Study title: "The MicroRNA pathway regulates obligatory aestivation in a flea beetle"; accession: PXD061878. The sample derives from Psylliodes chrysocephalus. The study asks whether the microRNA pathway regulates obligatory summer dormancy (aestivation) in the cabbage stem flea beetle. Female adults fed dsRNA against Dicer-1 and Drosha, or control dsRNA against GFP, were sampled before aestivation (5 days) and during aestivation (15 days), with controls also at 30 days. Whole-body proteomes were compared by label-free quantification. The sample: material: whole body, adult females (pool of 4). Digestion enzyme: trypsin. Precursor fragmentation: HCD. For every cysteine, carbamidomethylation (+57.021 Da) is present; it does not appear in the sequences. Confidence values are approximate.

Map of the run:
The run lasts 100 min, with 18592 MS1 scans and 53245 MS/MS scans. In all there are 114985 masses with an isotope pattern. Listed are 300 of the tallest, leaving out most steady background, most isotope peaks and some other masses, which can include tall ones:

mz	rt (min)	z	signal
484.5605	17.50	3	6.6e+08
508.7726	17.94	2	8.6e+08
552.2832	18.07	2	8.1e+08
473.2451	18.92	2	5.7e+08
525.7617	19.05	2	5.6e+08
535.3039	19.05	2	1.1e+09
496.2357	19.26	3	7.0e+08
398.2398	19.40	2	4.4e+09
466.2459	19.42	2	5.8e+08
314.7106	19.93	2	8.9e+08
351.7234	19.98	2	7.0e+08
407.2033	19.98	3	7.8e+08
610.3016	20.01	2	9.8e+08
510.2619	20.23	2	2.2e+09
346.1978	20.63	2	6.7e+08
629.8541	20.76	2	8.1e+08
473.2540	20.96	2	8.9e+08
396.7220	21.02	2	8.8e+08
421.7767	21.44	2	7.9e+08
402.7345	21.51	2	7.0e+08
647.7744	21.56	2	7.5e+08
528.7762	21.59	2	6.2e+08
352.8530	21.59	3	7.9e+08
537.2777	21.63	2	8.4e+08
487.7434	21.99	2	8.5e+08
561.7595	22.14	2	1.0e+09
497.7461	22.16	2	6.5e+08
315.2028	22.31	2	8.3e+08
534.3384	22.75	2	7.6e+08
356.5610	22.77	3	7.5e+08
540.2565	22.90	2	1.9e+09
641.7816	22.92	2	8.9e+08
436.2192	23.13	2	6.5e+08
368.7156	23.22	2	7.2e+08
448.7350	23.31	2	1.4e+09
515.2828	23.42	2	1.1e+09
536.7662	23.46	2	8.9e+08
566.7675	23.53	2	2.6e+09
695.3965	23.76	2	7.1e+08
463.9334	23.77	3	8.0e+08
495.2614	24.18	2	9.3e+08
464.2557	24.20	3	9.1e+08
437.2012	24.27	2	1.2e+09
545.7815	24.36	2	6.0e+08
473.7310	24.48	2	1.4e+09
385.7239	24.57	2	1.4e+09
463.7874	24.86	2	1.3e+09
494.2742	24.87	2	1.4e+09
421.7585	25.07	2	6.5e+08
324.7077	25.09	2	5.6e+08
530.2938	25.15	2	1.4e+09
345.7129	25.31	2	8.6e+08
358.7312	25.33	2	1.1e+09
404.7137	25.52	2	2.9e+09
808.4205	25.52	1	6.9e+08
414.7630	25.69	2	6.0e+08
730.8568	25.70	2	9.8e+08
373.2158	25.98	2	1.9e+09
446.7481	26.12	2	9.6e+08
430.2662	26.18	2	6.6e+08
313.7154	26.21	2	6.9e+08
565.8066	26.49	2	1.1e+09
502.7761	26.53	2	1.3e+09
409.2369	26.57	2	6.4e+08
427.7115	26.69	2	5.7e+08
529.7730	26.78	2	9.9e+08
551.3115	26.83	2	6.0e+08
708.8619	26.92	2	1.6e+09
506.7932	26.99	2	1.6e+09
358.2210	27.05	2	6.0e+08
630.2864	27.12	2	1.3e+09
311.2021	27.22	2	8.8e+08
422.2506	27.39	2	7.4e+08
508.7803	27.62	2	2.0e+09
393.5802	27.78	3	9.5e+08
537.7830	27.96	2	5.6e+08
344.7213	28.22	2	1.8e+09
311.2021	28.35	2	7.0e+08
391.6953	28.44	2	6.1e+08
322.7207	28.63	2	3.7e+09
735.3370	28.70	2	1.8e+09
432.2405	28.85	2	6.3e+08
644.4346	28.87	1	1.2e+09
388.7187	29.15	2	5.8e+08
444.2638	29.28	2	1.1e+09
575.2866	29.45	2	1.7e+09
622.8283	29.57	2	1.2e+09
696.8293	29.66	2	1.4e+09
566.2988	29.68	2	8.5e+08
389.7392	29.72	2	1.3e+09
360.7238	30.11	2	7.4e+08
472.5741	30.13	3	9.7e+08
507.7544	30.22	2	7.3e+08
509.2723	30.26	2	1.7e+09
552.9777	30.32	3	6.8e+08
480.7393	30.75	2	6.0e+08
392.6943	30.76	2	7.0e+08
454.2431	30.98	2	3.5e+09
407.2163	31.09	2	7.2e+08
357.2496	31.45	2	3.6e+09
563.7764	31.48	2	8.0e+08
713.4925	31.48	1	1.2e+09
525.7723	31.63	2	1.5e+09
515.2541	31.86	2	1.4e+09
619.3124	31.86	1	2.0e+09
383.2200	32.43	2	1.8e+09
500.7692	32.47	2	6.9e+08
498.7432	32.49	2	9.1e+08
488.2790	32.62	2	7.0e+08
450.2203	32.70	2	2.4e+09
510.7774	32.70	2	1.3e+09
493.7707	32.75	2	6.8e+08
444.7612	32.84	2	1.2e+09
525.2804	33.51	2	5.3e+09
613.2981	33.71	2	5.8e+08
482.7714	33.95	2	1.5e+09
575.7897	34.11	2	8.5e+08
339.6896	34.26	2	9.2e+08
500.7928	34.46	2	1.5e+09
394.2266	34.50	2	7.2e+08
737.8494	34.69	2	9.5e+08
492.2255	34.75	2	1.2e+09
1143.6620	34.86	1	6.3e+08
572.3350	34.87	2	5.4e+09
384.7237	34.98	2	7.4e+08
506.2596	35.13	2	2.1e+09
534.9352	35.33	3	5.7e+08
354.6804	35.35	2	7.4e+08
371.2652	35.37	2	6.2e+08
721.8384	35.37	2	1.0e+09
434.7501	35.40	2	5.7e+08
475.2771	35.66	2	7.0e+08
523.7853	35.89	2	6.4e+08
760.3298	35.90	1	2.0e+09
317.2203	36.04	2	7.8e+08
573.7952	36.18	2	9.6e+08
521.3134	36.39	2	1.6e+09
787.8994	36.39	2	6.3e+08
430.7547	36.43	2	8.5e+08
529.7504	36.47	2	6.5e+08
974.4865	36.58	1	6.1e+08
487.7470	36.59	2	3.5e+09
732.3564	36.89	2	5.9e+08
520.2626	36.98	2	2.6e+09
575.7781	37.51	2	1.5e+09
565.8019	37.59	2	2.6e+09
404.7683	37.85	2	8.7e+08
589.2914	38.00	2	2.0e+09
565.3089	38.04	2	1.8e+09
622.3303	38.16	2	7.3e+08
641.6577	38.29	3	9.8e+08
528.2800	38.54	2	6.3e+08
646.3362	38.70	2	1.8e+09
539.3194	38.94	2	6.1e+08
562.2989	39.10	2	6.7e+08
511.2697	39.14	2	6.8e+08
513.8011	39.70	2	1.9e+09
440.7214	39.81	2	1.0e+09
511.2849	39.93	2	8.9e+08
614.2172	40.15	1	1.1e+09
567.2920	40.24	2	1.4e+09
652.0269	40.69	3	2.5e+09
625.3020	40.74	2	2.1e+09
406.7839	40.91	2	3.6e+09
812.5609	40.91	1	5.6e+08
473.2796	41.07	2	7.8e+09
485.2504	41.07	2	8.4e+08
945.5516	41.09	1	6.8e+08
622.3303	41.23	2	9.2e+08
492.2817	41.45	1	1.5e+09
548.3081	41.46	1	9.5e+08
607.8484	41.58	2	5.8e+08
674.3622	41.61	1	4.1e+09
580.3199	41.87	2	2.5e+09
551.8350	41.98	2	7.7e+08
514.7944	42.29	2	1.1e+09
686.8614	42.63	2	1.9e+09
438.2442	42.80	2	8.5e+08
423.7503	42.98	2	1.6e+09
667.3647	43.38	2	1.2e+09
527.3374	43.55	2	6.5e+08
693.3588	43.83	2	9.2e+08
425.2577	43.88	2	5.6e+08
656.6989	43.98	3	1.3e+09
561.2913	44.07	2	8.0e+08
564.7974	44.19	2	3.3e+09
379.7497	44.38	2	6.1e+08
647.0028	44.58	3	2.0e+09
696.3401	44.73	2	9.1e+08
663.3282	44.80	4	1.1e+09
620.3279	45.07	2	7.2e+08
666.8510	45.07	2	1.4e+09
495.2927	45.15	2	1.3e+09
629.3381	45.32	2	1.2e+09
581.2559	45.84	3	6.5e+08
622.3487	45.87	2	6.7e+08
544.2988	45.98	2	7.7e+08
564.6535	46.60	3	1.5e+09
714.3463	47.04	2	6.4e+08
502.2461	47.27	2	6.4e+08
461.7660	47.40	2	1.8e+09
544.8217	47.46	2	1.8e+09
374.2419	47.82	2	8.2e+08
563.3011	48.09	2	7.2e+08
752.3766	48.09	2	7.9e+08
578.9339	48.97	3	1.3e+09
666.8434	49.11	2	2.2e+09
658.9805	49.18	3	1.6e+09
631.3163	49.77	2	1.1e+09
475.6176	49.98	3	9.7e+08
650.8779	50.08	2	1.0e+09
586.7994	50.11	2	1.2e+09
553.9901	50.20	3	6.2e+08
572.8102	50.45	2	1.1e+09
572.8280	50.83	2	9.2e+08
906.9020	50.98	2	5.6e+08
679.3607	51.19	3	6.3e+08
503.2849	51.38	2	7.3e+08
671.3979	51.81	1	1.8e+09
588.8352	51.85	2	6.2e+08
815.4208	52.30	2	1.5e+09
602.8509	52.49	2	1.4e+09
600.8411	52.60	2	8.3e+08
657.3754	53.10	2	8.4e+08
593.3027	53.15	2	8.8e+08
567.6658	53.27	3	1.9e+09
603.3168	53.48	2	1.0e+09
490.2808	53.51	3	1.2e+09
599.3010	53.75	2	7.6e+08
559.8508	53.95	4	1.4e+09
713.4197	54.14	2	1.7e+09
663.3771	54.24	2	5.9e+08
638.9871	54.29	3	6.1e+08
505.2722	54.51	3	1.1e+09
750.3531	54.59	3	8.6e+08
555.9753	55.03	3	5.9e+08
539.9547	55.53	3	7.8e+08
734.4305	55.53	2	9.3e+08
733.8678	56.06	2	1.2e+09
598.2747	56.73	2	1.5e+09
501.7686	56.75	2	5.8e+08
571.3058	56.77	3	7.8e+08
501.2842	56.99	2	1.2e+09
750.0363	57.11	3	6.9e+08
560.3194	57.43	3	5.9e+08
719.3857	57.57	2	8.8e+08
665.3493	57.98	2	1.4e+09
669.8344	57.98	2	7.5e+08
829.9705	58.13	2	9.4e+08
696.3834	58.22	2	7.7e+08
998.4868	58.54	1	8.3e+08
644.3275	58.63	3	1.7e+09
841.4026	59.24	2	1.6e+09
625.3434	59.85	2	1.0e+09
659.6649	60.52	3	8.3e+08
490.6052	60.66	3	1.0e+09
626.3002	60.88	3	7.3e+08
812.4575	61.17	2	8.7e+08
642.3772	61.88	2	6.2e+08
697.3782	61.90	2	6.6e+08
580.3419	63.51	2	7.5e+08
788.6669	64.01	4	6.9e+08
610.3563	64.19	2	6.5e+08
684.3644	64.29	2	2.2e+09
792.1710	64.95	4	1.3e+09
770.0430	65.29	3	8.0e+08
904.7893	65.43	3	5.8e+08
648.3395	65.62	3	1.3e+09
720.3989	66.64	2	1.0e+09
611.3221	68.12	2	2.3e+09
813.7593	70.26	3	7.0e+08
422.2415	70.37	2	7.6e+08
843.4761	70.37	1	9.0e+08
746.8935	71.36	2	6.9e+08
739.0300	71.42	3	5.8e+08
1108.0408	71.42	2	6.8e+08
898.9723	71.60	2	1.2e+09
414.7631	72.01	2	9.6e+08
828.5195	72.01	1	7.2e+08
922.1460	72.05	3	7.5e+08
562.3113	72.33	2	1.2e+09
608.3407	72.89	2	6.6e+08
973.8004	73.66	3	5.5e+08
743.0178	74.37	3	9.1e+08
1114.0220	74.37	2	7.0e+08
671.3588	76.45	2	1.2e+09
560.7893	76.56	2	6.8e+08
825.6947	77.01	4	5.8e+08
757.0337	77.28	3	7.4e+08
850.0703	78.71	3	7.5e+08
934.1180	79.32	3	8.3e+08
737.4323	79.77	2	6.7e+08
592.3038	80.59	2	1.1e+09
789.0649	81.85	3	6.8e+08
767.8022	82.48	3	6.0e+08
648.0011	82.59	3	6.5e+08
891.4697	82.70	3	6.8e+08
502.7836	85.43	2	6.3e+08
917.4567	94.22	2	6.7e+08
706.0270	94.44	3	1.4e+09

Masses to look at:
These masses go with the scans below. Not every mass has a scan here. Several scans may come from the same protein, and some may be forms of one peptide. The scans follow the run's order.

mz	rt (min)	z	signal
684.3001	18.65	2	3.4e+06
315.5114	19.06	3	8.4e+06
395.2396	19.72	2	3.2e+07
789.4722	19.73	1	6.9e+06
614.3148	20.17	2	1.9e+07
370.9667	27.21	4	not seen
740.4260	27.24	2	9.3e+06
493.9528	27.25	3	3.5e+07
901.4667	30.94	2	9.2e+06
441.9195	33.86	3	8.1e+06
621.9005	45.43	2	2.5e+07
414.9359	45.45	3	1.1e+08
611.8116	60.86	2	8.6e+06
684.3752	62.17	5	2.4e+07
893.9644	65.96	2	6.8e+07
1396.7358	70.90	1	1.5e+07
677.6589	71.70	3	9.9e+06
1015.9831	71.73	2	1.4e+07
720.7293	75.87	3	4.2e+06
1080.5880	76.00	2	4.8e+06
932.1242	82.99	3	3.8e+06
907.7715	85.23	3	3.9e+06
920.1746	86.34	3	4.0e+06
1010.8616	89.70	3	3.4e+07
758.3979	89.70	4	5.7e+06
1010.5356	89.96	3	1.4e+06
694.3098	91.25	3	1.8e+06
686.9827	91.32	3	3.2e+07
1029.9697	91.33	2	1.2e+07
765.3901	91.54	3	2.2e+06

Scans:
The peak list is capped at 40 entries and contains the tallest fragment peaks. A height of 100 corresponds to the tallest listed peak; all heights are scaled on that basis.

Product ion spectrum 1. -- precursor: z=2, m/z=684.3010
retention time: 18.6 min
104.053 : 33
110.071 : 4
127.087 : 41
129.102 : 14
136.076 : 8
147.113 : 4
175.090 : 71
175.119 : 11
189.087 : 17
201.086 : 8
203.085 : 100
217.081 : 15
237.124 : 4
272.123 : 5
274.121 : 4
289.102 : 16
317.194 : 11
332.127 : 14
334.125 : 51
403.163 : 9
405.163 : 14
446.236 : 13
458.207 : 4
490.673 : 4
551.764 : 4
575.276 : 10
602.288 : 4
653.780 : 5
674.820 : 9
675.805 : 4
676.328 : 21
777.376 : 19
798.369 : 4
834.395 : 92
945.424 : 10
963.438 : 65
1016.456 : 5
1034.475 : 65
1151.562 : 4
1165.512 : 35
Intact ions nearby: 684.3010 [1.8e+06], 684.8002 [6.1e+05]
Matched peaks: 175.119 [y1 +R], 317.194 [y3 +AA], 446.236 [y4 +E], 575.276 [y5 +E], 676.328 [y6 +T], 777.376 [y7 +T], 834.395 [y8 +G], 963.438 [y9 +E], 1034.475 [y10 +A], 1165.512 [y11 +M], 203.085 [b2 +AM], 334.125 [b3 +M], 405.163 [b4 +A], 945.424 [y9-H2O], 1016.456 [y10-H2O], 175.090 [a2], 201.086 [internal-AE], 272.123 [internal-EAA], 332.127 [internal-MAE], 104.053 [immonium M]
Proposed sequence: AMMAEGTTEEAAR [secure]

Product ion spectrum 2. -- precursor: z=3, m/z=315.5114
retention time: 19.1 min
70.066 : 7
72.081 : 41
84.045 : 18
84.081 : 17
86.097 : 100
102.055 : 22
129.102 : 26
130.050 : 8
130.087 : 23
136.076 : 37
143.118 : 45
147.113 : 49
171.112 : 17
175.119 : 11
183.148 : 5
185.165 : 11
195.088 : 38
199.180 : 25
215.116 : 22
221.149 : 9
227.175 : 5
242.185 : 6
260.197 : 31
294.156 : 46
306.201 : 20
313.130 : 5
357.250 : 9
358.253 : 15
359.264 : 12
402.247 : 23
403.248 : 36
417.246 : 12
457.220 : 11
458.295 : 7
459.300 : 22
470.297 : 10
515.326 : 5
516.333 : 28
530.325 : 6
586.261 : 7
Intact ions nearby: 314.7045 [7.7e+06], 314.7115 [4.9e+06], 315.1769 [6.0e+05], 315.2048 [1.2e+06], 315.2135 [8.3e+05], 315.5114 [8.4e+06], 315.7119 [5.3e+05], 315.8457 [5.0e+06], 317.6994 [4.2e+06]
Matched peaks: 147.113 [y1 +K], 260.197 [y2 +L], 359.264 [y3 +V], 195.088 [b2 +GH], 294.156 [b3 +V], 457.220 [b4 +Y], 586.261 [b5 +E], 129.102 [y1-H2O], 130.087 [y1-NH3], 242.185 [y2-H2O], 470.297 [y4-H2O], 72.081 [immonium V], 84.045 [immonium E-H2O], 84.081 [immonium K-NH3], 86.097 [immonium L/I], 102.055 [immonium E], 136.076 [immonium Y]
Proposed sequence: GHVYEVLK [secure]

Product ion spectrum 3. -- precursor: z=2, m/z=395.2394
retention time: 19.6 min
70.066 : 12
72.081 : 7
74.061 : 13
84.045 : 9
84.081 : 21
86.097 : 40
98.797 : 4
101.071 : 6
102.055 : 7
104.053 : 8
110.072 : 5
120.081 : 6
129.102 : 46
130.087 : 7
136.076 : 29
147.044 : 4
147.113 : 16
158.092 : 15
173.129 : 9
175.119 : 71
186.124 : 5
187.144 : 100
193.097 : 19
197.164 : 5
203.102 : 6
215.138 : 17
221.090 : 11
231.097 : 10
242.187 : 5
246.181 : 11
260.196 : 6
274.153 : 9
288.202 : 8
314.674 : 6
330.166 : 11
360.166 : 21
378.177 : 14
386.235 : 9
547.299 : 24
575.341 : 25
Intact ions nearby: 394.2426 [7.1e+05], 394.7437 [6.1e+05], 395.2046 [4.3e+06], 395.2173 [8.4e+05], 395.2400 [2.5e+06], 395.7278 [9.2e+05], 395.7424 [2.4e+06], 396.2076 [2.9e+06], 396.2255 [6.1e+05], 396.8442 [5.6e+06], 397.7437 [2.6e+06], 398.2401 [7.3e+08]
Matched peaks: 147.113 [y1 +K], 246.181 [y2 +V], 575.341 [y5 +TEV], 215.138 [b2 +TL], 129.102 [y1-H2O], 130.087 [y1-NH3], 74.061 [a1], 187.144 [a2], 386.235 [precursor-H2O(2+)], 330.166 [internal-TEV], 72.081 [immonium V], 84.045 [immonium E-H2O], 84.081 [immonium K-NH3], 86.097 [immonium L/I], 102.055 [immonium E]
Proposed sequence: TLTEVVK [probable]

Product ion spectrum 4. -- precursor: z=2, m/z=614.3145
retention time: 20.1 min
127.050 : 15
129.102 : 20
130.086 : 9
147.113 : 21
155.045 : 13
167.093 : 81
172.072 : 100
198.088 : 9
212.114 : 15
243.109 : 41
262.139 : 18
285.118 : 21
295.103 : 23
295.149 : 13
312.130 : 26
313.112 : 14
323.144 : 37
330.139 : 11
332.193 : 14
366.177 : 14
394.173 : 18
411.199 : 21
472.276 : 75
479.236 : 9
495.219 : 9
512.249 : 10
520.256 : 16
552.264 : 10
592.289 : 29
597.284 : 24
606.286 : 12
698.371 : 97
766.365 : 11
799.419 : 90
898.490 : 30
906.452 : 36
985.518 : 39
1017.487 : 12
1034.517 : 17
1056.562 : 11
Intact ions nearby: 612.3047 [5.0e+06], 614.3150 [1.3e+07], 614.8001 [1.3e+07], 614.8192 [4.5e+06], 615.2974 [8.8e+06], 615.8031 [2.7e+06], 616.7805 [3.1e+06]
Matched peaks: 147.113 [y1 +K], 262.139 [y2 +D], 472.276 [y4 +PI], 698.371 [y6 +PE], 799.419 [y7 +T], 898.490 [y8 +V], 985.518 [y9 +S], 1056.562 [y10 +A], 172.072 [b2 +GN], 243.109 [b3 +A], 330.139 [b4 +S], 129.102 [y1-H2O], 130.086 [y1-NH3], 155.045 [b2-NH3], 312.130 [b4-H2O], 313.112 [b4-NH3], 411.199 [b5-H2O], 512.249 [b6-H2O], 552.264 [internal-PEPID]
Proposed sequence: GNASVTPEPIDK [secure]

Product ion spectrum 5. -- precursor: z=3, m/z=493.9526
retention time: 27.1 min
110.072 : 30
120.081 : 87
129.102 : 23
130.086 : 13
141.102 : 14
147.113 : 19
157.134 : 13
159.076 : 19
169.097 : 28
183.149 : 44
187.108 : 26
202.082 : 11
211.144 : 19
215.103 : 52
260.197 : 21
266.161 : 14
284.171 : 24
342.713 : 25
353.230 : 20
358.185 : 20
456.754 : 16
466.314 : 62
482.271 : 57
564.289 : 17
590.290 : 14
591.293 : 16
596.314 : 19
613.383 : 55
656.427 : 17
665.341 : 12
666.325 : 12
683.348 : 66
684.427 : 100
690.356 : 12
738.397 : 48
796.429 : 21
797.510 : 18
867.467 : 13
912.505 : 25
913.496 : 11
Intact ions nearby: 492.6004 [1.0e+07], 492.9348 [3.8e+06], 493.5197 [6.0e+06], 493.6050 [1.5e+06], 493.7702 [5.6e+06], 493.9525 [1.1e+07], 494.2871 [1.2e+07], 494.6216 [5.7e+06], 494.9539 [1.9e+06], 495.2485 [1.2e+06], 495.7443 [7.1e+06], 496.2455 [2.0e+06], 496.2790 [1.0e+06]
Matched peaks: 147.113 [y1 +K], 284.171 [y2 +H], 482.271 [y4 +PT], 596.314 [y5 +N], 683.348 [y6 +S], 796.429 [y7 +L], 867.467 [y8 +A], 353.230 [b3 +RPV], 466.314 [b4 +I], 613.383 [b5 +F], 684.427 [b6 +A], 342.713 [b6(2+)], 797.510 [b7 +L], 129.102 [y1-H2O], 130.086 [y1-NH3], 266.161 [y2-H2O], 665.341 [y6-H2O], 666.325 [y6-NH3], 656.427 [a6], 202.082 [internal-SN], 110.072 [immonium H], 120.081 [immonium F]
Proposed sequence: RPVIFALSNPTHK [secure]

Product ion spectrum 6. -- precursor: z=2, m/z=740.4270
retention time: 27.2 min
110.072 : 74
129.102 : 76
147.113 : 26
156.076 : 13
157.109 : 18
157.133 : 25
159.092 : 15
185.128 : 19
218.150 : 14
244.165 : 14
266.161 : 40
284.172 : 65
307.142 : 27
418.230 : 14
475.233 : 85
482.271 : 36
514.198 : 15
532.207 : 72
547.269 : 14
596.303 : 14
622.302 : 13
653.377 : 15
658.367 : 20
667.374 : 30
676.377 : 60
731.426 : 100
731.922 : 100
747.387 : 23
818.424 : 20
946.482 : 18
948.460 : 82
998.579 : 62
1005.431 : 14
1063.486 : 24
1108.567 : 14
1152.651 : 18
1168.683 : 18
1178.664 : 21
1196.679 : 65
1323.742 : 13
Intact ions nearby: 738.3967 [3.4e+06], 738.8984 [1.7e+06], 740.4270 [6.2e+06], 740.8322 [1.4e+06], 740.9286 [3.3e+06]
The same neutral mass as scan 5, in a different charge state and at about the same time. Shared peaks include scan 5's y1, y2 and y4.
Matched peaks: 147.113 [y1 +K], 284.172 [y2 +H], 482.271 [y4 +PT], 1323.742 [y12], 998.579 [b9], 1196.679 [b11 +PT], 667.374 [b12(2+) +H], 129.102 [y1-H2O], 266.161 [y2-H2O], 1178.664 [b11-H2O], 658.367 [b12-H2O(2+)], 1168.683 [a11], 731.426 [precursor-H2O(2+)], 157.133 [internal-AL-CO], 185.128 [internal-AL], 110.072 [immonium H], 731.922 [precursor-H2O(2+) 13C]
Proposed sequence: RPVIFALSNPTHK [probable]

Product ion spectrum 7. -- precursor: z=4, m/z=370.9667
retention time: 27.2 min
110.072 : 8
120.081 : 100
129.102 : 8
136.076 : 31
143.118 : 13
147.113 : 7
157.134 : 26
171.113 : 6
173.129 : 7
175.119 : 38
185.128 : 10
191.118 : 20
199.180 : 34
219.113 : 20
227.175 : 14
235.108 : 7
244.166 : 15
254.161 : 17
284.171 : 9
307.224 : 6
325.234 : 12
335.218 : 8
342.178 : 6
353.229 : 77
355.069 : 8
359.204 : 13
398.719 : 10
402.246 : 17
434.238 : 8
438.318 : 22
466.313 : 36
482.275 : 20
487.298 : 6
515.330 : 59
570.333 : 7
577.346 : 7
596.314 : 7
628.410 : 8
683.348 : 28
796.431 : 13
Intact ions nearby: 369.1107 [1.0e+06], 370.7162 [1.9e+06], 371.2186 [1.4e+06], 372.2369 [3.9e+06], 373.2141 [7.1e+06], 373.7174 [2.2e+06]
Matched peaks: 147.113 [y1 +K], 284.171 [y2 +H], 482.275 [y4 +PT], 596.314 [y5 +N], 683.348 [y6 +S], 342.178 [y6(2+)], 796.431 [y7 +L], 398.719 [y7(2+)], 434.238 [y8(2+) +A], 254.161 [b2 +RP], 353.229 [b3 +V], 466.313 [b4 +I], 129.102 [y1-H2O], 335.218 [b3-H2O], 325.234 [a3], 438.318 [a4], 157.134 [internal-AL-CO], 185.128 [internal-AL], 191.118 [internal-FA-CO], 219.113 [internal-FA], 110.072 [immonium H], 120.081 [immonium F]
Proposed sequence: RPVIFALSNPTHK via the M+1 peak [secure]

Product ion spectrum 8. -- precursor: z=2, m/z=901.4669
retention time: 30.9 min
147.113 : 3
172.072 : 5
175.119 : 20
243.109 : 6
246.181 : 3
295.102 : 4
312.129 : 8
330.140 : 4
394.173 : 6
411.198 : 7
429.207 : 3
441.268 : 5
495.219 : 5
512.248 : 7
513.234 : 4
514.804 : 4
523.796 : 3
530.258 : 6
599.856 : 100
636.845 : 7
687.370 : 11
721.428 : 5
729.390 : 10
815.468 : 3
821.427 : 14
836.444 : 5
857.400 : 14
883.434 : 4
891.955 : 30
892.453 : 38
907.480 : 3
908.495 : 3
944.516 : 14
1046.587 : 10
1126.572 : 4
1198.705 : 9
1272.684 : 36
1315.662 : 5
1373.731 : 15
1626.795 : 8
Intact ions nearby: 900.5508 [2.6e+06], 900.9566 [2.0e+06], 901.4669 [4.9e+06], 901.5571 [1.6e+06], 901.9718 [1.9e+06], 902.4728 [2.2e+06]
Against scan 4, the neutral mass is about 574.30 Da heavier. Shared peaks include that scan's b2, b3, b4 and y1. Shifted by that mass: scan 4's y2 to 836.444 (y7 here), y4 to 1046.587 (y9 here), y6 to 1272.684 (y11 here), y7 to 1373.731 (y12 here).
Matched peaks: 147.113 [y1 +K], 246.181 [y2 +V], 721.428 [y6], 836.444 [y7 +D], 1046.587 [y9 +PI], 523.796 [y9(2+)], 1272.684 [y11 +PE], 636.845 [y11(2+)], 1373.731 [y12 +T], 687.370 [y12(2+)], 172.072 [b2 +GN], 243.109 [b3 +A], 330.140 [b4 +S], 429.207 [b5 +V], 530.258 [b6 +T], 312.129 [b4-H2O], 411.198 [b5-H2O], 512.248 [b6-H2O], 513.234 [b6-NH3], 892.453 [precursor-H2O(2+)]
Proposed sequence: GNASVTPEPIDKEAFVK [secure]

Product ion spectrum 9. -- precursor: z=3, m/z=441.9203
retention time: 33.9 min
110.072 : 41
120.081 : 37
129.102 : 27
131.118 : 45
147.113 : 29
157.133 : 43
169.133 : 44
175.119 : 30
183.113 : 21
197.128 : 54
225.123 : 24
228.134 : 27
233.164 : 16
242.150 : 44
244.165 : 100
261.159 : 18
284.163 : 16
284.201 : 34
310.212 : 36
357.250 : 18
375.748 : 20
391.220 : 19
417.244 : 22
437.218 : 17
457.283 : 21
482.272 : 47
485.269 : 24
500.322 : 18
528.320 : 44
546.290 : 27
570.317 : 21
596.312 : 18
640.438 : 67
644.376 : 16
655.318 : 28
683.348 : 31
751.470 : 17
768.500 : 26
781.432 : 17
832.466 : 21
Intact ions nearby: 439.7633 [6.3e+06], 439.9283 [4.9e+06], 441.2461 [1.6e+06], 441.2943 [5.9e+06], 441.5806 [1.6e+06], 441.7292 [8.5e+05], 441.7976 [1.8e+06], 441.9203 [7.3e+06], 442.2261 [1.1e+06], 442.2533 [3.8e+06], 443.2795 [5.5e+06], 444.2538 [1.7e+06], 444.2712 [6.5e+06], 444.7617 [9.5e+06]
Relative to scan 5, this peptide measures about 156.10 Da lighter. Shared peaks include scan 5's y1, y4, y5 and y6. Shifted by that mass: that scan's b3 to 197.128 (b2 here), b4 to 310.212 (b3 here), b5 to 457.283 (b4 here), b6 to 528.320 (b5 here).
Matched peaks: 147.113 [y1 +K], 482.272 [y4 +PTH], 596.312 [y5 +N], 683.348 [y6 +S], 197.128 [b2 +PV], 310.212 [b3 +I], 457.283 [b4 +F], 528.320 [b5 +A], 129.102 [y1-H2O], 169.133 [a2], 500.322 [a5], 110.072 [immonium H], 120.081 [immonium F]
Proposed sequence: PVIFALSNPTHK [secure]

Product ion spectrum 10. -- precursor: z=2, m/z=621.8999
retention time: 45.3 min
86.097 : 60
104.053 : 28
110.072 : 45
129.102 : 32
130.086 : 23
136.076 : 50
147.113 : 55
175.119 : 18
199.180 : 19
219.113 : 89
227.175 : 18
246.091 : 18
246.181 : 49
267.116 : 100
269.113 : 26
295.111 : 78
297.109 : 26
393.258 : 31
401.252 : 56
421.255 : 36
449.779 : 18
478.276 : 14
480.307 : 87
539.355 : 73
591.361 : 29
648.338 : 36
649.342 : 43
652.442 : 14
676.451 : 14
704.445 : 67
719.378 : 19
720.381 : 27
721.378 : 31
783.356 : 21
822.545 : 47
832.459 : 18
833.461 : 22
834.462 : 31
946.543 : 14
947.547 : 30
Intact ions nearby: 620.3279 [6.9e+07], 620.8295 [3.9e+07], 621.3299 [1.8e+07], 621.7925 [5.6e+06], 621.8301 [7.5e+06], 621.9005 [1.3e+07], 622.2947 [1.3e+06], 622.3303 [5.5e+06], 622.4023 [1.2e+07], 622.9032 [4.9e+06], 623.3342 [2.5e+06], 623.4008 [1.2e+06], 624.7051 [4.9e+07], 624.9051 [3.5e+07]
Matched peaks: 147.113 [y1 +K], 246.181 [y2 +V], 539.355 [y5 +PPV], 652.442 [y6 +L], 822.545 [y8 +GL], 480.307 [y9(2+) +H], 421.255 [b4], 478.276 [b5 +G], 591.361 [b6 +L], 704.445 [b7 +L], 401.252 [b8(2+) +P], 449.779 [b9(2+) +P], 129.102 [y1-H2O], 130.086 [y1-NH3], 393.258 [a4], 676.451 [a7], 199.180 [internal-LL-CO], 227.175 [internal-LL], 86.097 [immonium L/I], 110.072 [immonium H]
Proposed sequence: LGIHGLLPPVVK [secure]

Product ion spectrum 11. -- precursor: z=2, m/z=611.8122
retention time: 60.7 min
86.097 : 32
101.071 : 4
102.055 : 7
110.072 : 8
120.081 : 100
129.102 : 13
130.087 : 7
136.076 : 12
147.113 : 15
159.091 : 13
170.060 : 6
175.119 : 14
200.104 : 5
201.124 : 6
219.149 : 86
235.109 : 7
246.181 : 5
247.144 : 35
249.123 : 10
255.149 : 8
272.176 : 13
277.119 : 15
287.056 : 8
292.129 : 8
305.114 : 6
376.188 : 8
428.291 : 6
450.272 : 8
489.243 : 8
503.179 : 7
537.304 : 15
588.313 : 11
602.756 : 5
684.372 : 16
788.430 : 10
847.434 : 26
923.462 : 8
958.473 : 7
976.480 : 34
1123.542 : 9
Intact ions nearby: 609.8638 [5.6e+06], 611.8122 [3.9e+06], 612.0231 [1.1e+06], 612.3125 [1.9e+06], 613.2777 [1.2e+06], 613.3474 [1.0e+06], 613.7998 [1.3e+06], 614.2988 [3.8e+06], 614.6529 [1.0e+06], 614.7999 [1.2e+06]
Matched peaks: 147.113 [y1 +K], 246.181 [y2 +V], 450.272 [y4 +GF], 537.304 [y5 +S], 684.372 [y6 +F], 847.434 [y7 +Y], 976.480 [y8 +E], 1123.542 [y9 +F], 247.144 [b2 +VF], 376.188 [b3 +E], 129.102 [y1-H2O], 130.087 [y1-NH3], 958.473 [y8-H2O], 219.149 [a2], 235.109 [internal-FS], 249.123 [internal-FE-CO], 277.119 [internal-FE], 292.129 [internal-FSG], 102.055 [immonium E], 120.081 [immonium F], 136.076 [immonium Y]
Proposed sequence: VFEYFSGFVK [secure]

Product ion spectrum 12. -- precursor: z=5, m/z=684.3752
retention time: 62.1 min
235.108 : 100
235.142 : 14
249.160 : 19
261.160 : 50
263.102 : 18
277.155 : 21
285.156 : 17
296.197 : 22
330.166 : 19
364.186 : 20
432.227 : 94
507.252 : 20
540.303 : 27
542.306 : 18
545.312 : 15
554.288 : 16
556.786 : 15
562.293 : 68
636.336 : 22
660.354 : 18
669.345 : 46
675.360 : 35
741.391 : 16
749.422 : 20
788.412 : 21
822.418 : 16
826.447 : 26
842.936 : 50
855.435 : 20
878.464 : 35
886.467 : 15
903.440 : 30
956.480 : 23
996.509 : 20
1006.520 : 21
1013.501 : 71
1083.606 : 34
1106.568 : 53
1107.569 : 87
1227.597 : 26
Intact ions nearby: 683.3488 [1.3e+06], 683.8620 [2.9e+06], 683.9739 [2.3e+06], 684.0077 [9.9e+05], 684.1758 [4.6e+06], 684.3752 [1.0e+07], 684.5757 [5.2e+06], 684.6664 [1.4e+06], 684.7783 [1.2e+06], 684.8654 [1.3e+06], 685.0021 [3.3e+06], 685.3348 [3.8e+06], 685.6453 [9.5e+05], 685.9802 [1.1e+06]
Matched peaks: 741.391 [y6], 855.435 [y7 +N], 956.480 [y8 +T], 1013.501 [y9 +G], 507.252 [y9(2+)], 556.786 [y10(2+) +V], 1227.597 [y11 +D], 826.447 [b15(2+)], 296.197 [b3-H2O]
Proposed sequence: LSLYVALAGIKPHQCLPITIDVGTNNETHLK via the M+2 peak [uncertain]

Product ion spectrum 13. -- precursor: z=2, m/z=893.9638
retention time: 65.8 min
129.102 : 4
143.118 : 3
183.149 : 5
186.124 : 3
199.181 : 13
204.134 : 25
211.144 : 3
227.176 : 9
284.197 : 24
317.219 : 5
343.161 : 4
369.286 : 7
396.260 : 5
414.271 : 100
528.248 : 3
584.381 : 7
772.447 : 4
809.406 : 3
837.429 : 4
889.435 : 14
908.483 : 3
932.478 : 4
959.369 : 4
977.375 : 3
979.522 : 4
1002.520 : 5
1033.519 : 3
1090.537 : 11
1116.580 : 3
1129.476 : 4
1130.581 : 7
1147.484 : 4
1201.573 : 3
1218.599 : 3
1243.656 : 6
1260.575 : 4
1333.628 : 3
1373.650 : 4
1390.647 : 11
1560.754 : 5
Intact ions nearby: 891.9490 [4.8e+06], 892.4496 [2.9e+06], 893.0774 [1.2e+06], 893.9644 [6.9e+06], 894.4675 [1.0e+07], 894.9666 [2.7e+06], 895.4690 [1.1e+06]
Matched peaks: 204.134 [y2 +GK], 317.219 [y3 +I], 414.271 [y4 +P], 584.381 [y6 +GI], 772.447 [y8 +GM], 932.478 [y9 +C], 1033.519 [y10 +T], 1090.537 [y11 +G], 1218.599 [y12 +Q], 1333.628 [y13 +D], 1390.647 [y14 +G], 1560.754 [y16 +GL], 837.429 [y17(2+) +L], 227.176 [b2 +IL], 284.197 [b3 +G], 1260.575 [b13], 1373.650 [b14 +I], 129.102 [y1-H2O], 186.124 [y2-H2O], 396.260 [y4-H2O], 1201.573 [y12-NH3], 199.181 [a2], 183.149 [internal-IP-CO], 211.144 [internal-IP], 343.161 [internal-GLGD]
Proposed sequence: ILGLGDQGTCGMGIPIGK [secure]

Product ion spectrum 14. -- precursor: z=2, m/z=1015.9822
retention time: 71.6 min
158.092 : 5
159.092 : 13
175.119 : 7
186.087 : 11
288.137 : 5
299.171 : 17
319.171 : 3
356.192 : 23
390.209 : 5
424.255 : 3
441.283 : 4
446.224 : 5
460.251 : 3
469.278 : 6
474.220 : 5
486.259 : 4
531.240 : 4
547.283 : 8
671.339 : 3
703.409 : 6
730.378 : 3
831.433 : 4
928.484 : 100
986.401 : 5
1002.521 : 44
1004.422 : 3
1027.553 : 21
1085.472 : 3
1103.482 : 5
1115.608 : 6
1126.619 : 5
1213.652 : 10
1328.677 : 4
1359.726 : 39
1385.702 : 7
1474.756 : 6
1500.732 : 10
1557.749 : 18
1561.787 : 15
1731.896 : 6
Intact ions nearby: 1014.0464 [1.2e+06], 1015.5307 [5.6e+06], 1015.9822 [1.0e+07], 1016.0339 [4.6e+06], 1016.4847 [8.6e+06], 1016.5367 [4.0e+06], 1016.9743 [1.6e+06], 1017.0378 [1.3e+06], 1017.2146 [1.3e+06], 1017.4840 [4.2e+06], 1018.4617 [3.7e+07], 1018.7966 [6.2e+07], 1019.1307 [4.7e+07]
Matched peaks: 175.119 [y1 +R], 460.251 [y4 +GLD], 547.283 [y5 +S], 831.433 [y8 +GNI], 928.484 [y9 +P], 1027.553 [y10 +V], 1126.619 [y11 +V], 1213.652 [y12 +S], 1328.677 [y13 +D], 1385.702 [y14 +G], 1500.732 [y15 +N[Deamidated]], 1557.749 [y16 +G], 288.137 [b3 +VGM], 474.220 [b4 +W], 531.240 [b5 +G], 1004.422 [b10], 1103.482 [b11 +V], 158.092 [y1-NH3], 986.401 [b10-H2O], 1085.472 [b11-H2O], 446.224 [a4], 159.092 [immonium W]
Proposed sequence: VGMWGN[Deamidated]GDSVVPGNISGLDR [secure]

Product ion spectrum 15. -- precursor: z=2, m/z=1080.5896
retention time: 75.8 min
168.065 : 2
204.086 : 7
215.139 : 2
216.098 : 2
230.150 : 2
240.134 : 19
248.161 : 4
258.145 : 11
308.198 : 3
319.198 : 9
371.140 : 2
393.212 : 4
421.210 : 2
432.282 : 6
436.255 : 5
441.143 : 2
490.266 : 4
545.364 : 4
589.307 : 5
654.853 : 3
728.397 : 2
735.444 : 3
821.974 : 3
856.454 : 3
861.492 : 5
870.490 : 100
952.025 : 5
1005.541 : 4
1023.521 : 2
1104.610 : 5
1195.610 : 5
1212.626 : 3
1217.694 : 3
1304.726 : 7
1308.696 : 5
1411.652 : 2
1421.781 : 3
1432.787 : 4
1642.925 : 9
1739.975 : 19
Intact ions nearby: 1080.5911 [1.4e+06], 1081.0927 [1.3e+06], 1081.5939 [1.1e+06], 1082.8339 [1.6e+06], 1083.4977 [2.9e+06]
Matched peaks: 248.161 [y2 +TK], 319.198 [y3 +A], 432.282 [y4 +I], 545.364 [y5 +I], 1005.541 [y9], 1104.610 [y10 +V], 1217.694 [y11 +I], 1304.726 [y12 +S], 1432.787 [y13 +Q], 1642.925 [y15 +PL], 1739.975 [y16 +P], 870.490 [y16(2+)], 952.025 [y17(2+) +Y], 258.145 [b3 +GSI], 421.210 [b4 +Y], 728.397 [b7 +PPL], 856.454 [b8 +Q], 861.492 [y16-H2O(2+)], 240.134 [b3-H2O], 230.150 [a3], 393.212 [a4], 216.098 [internal-QS], 308.198 [internal-PPL], 436.255 [internal-PPLQ]
Proposed sequence: GSIYPPLQSIVNCSVIIATK [secure]

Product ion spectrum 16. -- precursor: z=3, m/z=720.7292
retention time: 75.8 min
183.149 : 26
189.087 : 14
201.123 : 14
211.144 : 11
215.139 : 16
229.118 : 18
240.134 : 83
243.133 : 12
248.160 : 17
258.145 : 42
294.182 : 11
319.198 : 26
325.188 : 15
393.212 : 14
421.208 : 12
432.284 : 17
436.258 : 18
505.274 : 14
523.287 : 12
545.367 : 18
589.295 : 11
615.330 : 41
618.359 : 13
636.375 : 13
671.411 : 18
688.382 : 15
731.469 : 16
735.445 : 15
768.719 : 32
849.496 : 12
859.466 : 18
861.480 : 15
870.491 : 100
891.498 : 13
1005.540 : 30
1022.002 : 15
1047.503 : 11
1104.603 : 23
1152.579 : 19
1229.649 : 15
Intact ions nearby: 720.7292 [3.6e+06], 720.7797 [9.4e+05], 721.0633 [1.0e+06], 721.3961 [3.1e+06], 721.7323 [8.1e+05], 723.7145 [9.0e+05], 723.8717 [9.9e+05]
The same neutral mass as scan 15, in a different charge state and at about the same time. The peaks in common include that scan's b4, y2, y3, y4, y5, y9, y10 and y16(2+).
Matched peaks: 248.160 [y2 +TK], 319.198 [y3 +A], 432.284 [y4 +I], 545.367 [y5 +I], 731.469 [y7 +SV], 891.498 [y8 +C], 1005.540 [y9 +N], 1104.603 [y10 +V], 870.491 [y16(2+)], 258.145 [b3 +GSI], 421.208 [b4 +Y], 861.480 [y16-H2O(2+)], 240.134 [b3-H2O], 393.212 [a4], 183.149 [internal-PL-CO], 201.123 [internal-SI], 211.144 [internal-PL], 436.258 [internal-PPLQ], 523.287 [internal-PPLQS], 636.375 [internal-PPLQSI]
Proposed sequence: GSIYPPLQSIVNCSVIIATK [secure]

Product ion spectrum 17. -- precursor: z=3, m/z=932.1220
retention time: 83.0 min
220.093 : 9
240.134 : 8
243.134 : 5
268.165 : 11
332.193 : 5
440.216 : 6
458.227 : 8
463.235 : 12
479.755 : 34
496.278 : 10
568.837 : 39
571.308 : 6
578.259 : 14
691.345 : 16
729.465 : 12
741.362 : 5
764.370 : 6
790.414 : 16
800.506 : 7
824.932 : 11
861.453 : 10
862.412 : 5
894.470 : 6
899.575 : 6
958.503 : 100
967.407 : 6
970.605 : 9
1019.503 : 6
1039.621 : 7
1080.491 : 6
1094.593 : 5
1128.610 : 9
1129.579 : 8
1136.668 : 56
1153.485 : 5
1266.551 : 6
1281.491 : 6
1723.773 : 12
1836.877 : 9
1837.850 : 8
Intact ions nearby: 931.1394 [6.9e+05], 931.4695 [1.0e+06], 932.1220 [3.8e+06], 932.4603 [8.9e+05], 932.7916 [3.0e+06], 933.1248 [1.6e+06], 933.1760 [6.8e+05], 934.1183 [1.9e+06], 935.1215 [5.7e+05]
Matched peaks: 729.465 [y7], 800.506 [y8 +A], 899.575 [y9 +V], 970.605 [y10 +A], 1281.491 [b10]
Proposed sequence: HN[Deamidated]YCTFNDDIQGTASVAVAGLLASLR [outside chance]; else HNYCTFN[Deamidated]DDIQGTASVAVAGLLASLR [outside chance]

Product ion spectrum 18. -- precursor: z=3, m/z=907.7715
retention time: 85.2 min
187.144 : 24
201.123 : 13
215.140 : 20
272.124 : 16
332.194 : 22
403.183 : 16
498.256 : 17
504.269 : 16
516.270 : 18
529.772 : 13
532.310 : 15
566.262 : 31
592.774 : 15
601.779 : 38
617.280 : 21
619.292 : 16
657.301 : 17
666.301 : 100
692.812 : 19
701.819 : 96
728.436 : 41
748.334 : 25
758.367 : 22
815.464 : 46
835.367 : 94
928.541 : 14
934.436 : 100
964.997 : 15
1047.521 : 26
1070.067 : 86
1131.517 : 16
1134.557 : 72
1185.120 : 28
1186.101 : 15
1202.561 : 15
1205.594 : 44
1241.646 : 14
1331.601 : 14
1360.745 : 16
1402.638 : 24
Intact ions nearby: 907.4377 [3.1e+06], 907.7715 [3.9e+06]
Matched peaks: 504.269 [y4], 619.292 [y5 +D], 748.334 [y6 +E], 835.367 [y7 +S], 934.436 [y8 +V], 1047.521 [y9 +L], 1134.557 [y10 +S], 1205.594 [y11 +A], 215.140 [b2 +TI], 1131.517 [b10], 566.262 [b10(2+)], 1202.561 [b11 +A], 601.779 [b11(2+)], 1331.601 [b12 +E], 666.301 [b12(2+)], 1402.638 [b13 +A], 701.819 [b13(2+)], 758.367 [b14(2+) +L], 592.774 [b11-H2O(2+)], 657.301 [b12-H2O(2+)], 692.812 [b13-H2O(2+)], 187.144 [a2], 201.123 [internal-SL], 272.124 [internal-AAE]
Proposed sequence: TIGEDHFLM[Oxidation]AAEALASLVSEDDLEK via the M+1 peak [secure]

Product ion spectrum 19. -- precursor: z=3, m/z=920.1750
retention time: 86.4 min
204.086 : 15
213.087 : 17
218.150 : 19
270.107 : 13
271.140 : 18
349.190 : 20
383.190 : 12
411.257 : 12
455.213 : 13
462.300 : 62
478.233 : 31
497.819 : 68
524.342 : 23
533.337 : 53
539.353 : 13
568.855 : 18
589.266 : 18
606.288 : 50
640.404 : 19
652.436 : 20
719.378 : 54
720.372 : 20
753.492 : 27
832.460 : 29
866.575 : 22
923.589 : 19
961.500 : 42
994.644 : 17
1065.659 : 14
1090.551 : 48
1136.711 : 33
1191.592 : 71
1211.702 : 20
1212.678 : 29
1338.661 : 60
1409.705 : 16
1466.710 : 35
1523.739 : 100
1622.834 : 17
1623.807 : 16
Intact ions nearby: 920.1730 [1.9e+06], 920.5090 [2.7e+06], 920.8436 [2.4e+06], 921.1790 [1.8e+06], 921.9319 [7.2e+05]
Matched peaks: 218.150 [y2 +AK], 349.190 [y3 +M], 478.233 [y4 +E], 606.288 [y5 +Q], 719.378 [y6 +I], 832.460 [y7 +I], 961.500 [y8 +E], 1090.551 [y9 +E], 1191.592 [y10 +T], 1338.661 [y11 +F], 1409.705 [y12 +A], 1466.710 [y13 +G], 1523.739 [y14 +G], 640.404 [b6], 753.492 [b7 +L], 866.575 [b8 +I], 923.589 [b9 +G], 462.300 [b9(2+)], 497.819 [b10(2+) +A], 1065.659 [b11 +A], 533.337 [b11(2+)], 1136.711 [b12 +A], 568.855 [b12(2+)], 589.266 [y5-NH3], 271.140 [internal-GAAA], 411.257 [internal-PSIL], 524.342 [internal-PSILI]
Proposed sequence: TIKPSILIGAAAVGGAFTEEIIQEMAK [secure]

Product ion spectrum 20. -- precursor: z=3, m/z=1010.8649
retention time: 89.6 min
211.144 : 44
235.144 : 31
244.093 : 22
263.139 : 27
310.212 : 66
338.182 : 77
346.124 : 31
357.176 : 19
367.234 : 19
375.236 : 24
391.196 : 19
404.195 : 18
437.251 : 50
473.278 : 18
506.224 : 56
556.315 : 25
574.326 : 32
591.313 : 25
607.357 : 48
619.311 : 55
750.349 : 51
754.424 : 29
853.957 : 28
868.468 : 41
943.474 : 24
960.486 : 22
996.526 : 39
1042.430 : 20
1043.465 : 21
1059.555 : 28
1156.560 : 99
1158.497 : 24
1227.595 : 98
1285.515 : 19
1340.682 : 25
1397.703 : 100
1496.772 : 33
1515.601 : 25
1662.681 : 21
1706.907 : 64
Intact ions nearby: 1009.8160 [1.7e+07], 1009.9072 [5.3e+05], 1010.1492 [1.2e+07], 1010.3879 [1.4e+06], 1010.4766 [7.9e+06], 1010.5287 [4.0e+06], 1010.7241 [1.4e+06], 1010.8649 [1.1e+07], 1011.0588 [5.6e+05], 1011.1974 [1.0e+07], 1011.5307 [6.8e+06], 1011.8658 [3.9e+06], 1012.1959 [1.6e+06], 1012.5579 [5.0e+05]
Matched peaks: 338.182 [y2 +YR], 437.251 [y3 +V], 607.357 [y5 +GL], 754.424 [y6 +F], 868.468 [y7 +N], 996.526 [y8 +Q], 1156.560 [y9 +C], 1227.595 [y10 +A], 1340.682 [y11 +L], 1397.703 [y12 +G], 1496.772 [y13 +V], 1706.907 [y15 +PI], 853.957 [y15(2+)], 263.139 [b2 +YV], 391.196 [b3 +Q], 506.224 [b4 +D], 619.311 [b5 +I], 750.349 [b6 +M], 960.486 [b8 +PI], 1059.555 [b9 +V], 235.144 [a2], 591.313 [a5], 211.144 [internal-PI], 244.093 [internal-QD], 310.212 [internal-PIV], 357.176 [internal-QDI], 367.234 [internal-PIVG], 473.278 [internal-PIVY], 574.326 [internal-PIVYT]
Proposed sequence: YVQDIMPIVYTPIVGLACQNFGLVYR via the M+1 peak [secure]

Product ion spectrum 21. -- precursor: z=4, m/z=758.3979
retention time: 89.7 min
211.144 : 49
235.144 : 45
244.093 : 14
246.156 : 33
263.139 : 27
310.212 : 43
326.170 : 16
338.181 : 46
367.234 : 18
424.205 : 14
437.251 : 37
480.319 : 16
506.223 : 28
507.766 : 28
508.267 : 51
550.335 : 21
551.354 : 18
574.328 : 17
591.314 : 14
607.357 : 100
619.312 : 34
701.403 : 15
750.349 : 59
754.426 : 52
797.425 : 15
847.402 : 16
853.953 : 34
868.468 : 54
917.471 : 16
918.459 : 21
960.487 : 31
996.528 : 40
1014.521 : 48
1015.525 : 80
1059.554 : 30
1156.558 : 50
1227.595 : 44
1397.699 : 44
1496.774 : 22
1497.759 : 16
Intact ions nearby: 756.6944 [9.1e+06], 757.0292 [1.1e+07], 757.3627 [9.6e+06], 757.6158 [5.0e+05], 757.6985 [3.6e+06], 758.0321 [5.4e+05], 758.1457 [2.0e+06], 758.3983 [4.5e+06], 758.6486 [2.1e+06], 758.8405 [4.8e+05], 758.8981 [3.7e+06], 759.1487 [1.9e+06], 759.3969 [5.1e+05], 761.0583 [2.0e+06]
Matched peaks: 338.181 [y2 +YR], 437.251 [y3 +V], 550.335 [y4 +L], 607.357 [y5 +G], 754.426 [y6 +F], 868.468 [y7 +N], 996.528 [y8 +Q], 1156.558 [y9 +C], 1227.595 [y10 +A], 1397.699 [y12 +GL], 1496.774 [y13 +V], 853.953 [y15(2+) +PI], 263.139 [b2 +YV], 506.223 [b4 +QD], 619.312 [b5 +I], 750.349 [b6 +M], 847.402 [b7 +P], 960.487 [b8 +I], 1059.554 [b9 +V], 235.144 [a2], 591.314 [a5], 211.144 [internal-PI], 244.093 [internal-QD], 310.212 [internal-PIV], 367.234 [internal-PIVG], 480.319 [internal-PIVGL], 551.354 [internal-PIVGLA]
Proposed sequence: YVQDIMPIVYTPIVGLACQNFGLVYR via the M+1 peak [secure]

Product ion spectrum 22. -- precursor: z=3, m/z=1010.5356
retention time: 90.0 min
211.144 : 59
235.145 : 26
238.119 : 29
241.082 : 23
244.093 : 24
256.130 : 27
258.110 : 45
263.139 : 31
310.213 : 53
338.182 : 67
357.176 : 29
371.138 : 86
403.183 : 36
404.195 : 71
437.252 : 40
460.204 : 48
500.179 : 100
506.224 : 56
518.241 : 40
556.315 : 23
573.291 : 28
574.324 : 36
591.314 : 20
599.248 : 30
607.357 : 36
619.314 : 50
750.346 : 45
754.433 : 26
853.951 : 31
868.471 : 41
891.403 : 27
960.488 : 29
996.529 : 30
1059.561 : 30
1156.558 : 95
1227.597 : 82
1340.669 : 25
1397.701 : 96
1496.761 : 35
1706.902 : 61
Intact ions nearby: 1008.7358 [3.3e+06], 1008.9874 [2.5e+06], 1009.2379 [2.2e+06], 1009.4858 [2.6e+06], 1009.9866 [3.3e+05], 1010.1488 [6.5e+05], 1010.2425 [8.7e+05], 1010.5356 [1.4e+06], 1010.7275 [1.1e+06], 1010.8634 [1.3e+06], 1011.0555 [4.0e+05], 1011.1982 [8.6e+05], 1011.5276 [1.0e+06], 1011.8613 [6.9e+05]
Matched peaks: 338.182 [y2 +YR], 437.252 [y3 +V], 607.357 [y5 +GL], 754.433 [y6 +F], 868.471 [y7 +N], 996.529 [y8 +Q], 1156.558 [y9 +C], 1227.597 [y10 +A], 1340.669 [y11 +L], 1397.701 [y12 +G], 1496.761 [y13 +V], 1706.902 [y15 +PI], 853.951 [y15(2+)], 263.139 [b2 +YV], 506.224 [b4 +QD], 619.314 [b5 +I], 750.346 [b6 +M], 960.488 [b8 +PI], 1059.561 [b9 +V], 235.145 [a2], 591.314 [a5], 211.144 [internal-PI], 244.093 [internal-QD], 310.213 [internal-PIV], 357.176 [internal-QDI], 574.324 [internal-PIVYT]
Proposed sequence: YVQDIMPIVYTPIVGLACQNFGLVYR [probable]

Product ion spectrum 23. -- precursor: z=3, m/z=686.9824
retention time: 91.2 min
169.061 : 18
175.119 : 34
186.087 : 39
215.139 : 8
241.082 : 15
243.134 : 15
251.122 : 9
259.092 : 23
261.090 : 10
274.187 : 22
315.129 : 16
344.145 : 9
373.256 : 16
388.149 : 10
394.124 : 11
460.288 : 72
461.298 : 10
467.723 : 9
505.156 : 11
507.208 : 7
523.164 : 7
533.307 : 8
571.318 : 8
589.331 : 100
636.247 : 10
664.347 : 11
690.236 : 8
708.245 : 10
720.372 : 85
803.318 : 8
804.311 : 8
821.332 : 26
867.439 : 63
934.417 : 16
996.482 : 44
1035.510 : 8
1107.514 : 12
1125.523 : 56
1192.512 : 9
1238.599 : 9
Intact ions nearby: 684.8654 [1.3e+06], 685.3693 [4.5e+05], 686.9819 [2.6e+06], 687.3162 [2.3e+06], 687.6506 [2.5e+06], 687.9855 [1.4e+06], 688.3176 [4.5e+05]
Matched peaks: 175.119 [y1 +R], 274.187 [y2 +V], 373.256 [y3 +V], 460.288 [y4 +S], 589.331 [y5 +E], 720.372 [y6 +M], 867.439 [y7 +F], 996.482 [y8 +E], 1125.523 [y9 +E], 1238.599 [y10 +I], 186.087 [b2 +GQ], 315.129 [b3 +E], 708.245 [b6 +YDD], 821.332 [b7 +L], 934.417 [b8 +I], 571.318 [y5-H2O], 1107.514 [y9-H2O], 169.061 [b2-NH3], 690.236 [b6-H2O], 803.318 [b7-H2O], 804.311 [b7-NH3], 215.139 [internal-IE-CO], 241.082 [internal-EE-H2O], 243.134 [internal-IE], 259.092 [internal-EE], 261.090 [internal-ME], 344.145 [internal-DDL], 394.124 [internal-YDD], 507.208 [internal-YDDL], 523.164 [internal-EYDD]
Proposed sequence: GQEYDDLIEEFMESVVR [secure]

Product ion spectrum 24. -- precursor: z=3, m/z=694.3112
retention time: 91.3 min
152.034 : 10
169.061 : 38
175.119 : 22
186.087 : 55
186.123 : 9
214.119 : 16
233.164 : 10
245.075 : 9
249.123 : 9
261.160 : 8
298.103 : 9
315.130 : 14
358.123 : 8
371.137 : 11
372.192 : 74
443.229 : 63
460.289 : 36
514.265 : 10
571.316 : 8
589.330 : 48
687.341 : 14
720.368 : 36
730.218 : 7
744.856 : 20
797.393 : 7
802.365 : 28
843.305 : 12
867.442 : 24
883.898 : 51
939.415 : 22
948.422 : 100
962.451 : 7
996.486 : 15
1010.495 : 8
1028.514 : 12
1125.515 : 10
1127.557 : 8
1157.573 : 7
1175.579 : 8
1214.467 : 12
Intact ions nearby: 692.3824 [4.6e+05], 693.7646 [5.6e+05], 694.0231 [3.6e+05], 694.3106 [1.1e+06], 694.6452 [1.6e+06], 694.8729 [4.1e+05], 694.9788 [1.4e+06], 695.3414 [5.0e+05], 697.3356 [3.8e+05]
Against scan 23, this peptide measures about 21.99 Da heavier. Recurring here: that scan's b3, y1, y4, y5, y6, y7, y8 and y9. Shifted by that mass: that scan's b6 to 730.218, b7 to 843.305.
Matched peaks: 175.119 [y1 +R], 460.289 [y4 +SVV], 589.330 [y5 +E], 720.368 [y6 +M], 867.442 [y7 +F], 996.486 [y8 +E], 1125.515 [y9 +E], 744.856 [y12(2+) +D[Cation:Na]LI], 802.365 [y13(2+) +D], 883.898 [y14(2+) +Y], 948.422 [y15(2+) +E], 186.087 [b2 +GQ], 315.130 [b3 +E], 730.218 [b6 +YDD[Cation:Na]], 843.305 [b7 +L], 1214.467 [b10 +IEE], 571.316 [y5-H2O], 939.415 [y15-H2O(2+)], 169.061 [b2-NH3], 298.103 [b3-NH3]
Proposed sequence: GQEYDDLIEEFMESVVR + a sodium ion in place of a proton (+21.982 Da) (site open) [probable]

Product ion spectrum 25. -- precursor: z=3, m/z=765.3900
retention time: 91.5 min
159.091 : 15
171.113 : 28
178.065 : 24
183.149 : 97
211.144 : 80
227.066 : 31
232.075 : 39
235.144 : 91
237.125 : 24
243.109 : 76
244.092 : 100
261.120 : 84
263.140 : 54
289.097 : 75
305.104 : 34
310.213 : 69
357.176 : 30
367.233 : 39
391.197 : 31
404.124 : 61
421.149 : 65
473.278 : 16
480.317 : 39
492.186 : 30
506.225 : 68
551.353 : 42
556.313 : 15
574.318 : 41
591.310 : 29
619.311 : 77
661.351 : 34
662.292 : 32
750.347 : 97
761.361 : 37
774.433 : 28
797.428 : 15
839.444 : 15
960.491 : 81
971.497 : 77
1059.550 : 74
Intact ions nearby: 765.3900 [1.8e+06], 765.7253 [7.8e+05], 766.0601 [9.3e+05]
Against scan 22, this peptide measures about 735.44 Da lighter. Shared peaks include that scan's b2, b4, b5, b6, b8 and b9.
Matched peaks: 261.120 [y2 +QN], 421.149 [y3 +C], 492.186 [y4 +A], 662.292 [y6 +GL], 761.361 [y7 +V], 971.497 [y9 +PI], 263.140 [b2 +YV], 391.197 [b3 +Q], 506.225 [b4 +D], 619.311 [b5 +I], 750.347 [b6 +M], 960.491 [b8 +PI], 1059.550 [b9 +V], 243.109 [y2-H2O], 244.092 [y2-NH3], 404.124 [y3-NH3], 235.144 [a2], 591.310 [a5], 171.113 [internal-GL], 183.149 [internal-PI-CO], 211.144 [internal-PI], 232.075 [internal-AC], 289.097 [internal-CQ], 310.213 [internal-PIV], 357.176 [internal-QDI], 367.233 [internal-PIVG], 473.278 [internal-PIVY], 480.317 [internal-PIVGL], 551.353 [internal-PIVGLA]
Proposed sequence: YVQDIMPIVYTPIVGLACQN [secure]

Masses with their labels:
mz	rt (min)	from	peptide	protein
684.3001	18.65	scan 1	AMMAEGTTEEAAR	Malic enzyme (A0A9P0CJJ4)
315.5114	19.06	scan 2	GHVYEVLK	Malic enzyme (A0A9P0CJJ4)
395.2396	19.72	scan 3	TLTEVVK	Malic enzyme (A0A9P0CJJ4)
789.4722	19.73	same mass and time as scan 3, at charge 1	TLTEVVK	Malic enzyme (A0A9P0CJJ4)
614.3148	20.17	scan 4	GNASVTPEPIDK	Malic enzyme (A0A9P0CJJ4)
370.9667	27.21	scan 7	RPVIFALSNPTHK via the M+1 peak	Malic enzyme (A0A9P0CJJ4)
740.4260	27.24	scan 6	RPVIFALSNPTHK	Malic enzyme (A0A9P0CJJ4)
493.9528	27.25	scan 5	RPVIFALSNPTHK	Malic enzyme (A0A9P0CJJ4)
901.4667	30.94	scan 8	GNASVTPEPIDKEAFVK	Malic enzyme (A0A9P0CJJ4)
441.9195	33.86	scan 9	PVIFALSNPTHK	Malic enzyme (A0A9P0CJJ4)
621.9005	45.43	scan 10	LGIHGLLPPVVK	Malic enzyme (A0A9P0CJJ4)
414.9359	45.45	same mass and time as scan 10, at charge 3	LGIHGLLPPVVK	Malic enzyme (A0A9P0CJJ4)
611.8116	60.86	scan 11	VFEYFSGFVK	Malic enzyme (A0A9P0CJJ4)
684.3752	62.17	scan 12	LSLYVALAGIKPHQCLPITIDVGTNNETHLK via the M+2 peak (uncertain)	Malic enzyme (A0A9P0CJJ4), if the peptide is right
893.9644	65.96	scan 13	ILGLGDQGTCGMGIPIGK	Malic enzyme (A0A9P0CJJ4)
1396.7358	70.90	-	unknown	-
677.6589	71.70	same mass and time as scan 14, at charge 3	VGMWGN[Deamidated]GDSVVPGNISGLDR	Malic enzyme (A0A9P0CJJ4)
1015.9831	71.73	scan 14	VGMWGN[Deamidated]GDSVVPGNISGLDR	Malic enzyme (A0A9P0CJJ4)
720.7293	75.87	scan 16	GSIYPPLQSIVNCSVIIATK	Malic enzyme (A0A9P0CJJ4)
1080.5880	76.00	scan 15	GSIYPPLQSIVNCSVIIATK	Malic enzyme (A0A9P0CJJ4)
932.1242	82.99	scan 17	HN[Deamidated]YCTFNDDIQGTASVAVAGLLASLR (only a guess)	Malic enzyme (A0A9P0CJJ4), if the peptide is right
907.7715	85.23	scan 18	TIGEDHFLM[Oxidation]AAEALASLVSEDDLEK via the M+1 peak	Malic enzyme (A0A9P0CJJ4)
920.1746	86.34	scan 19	TIKPSILIGAAAVGGAFTEEIIQEMAK	Malic enzyme (A0A9P0CJJ4)
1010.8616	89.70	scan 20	YVQDIMPIVYTPIVGLACQNFGLVYR via the M+1 peak	Malic enzyme (A0A9P0CJJ4)
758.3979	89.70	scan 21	YVQDIMPIVYTPIVGLACQNFGLVYR via the M+1 peak	Malic enzyme (A0A9P0CJJ4)
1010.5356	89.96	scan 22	YVQDIMPIVYTPIVGLACQNFGLVYR	Malic enzyme (A0A9P0CJJ4)
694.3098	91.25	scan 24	GQEYDDLIEEFMESVVR, carrying a sodium ion in place of a proton (+21.982 Da) at an undetermined site	Malic enzyme (A0A9P0CJJ4)
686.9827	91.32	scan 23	GQEYDDLIEEFMESVVR	Malic enzyme (A0A9P0CJJ4)
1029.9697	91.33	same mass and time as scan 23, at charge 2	GQEYDDLIEEFMESVVR	Malic enzyme (A0A9P0CJJ4)
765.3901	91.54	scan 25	YVQDIMPIVYTPIVGLACQN	Malic enzyme (A0A9P0CJJ4)

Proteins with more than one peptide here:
- Scans 1, 2, 3, 4, 5, 6, 7, 8, 9, 10, 11, 13, 14, 15, 16, 18, 19, 20, 21, 22, 23, 24 and 25: 17 peptides of Malic enzyme (PSYICH_LOCUS2304, A0A9P0CJJ4). These scans cover residues 34-43, 69-88, 108-119, 163-188, 201-208, 226-243, 288-304, 386-398, 435-468, 472-484, 543-587 and 596-612 of its 633 residues. Scans 12 and 17 may belong here too.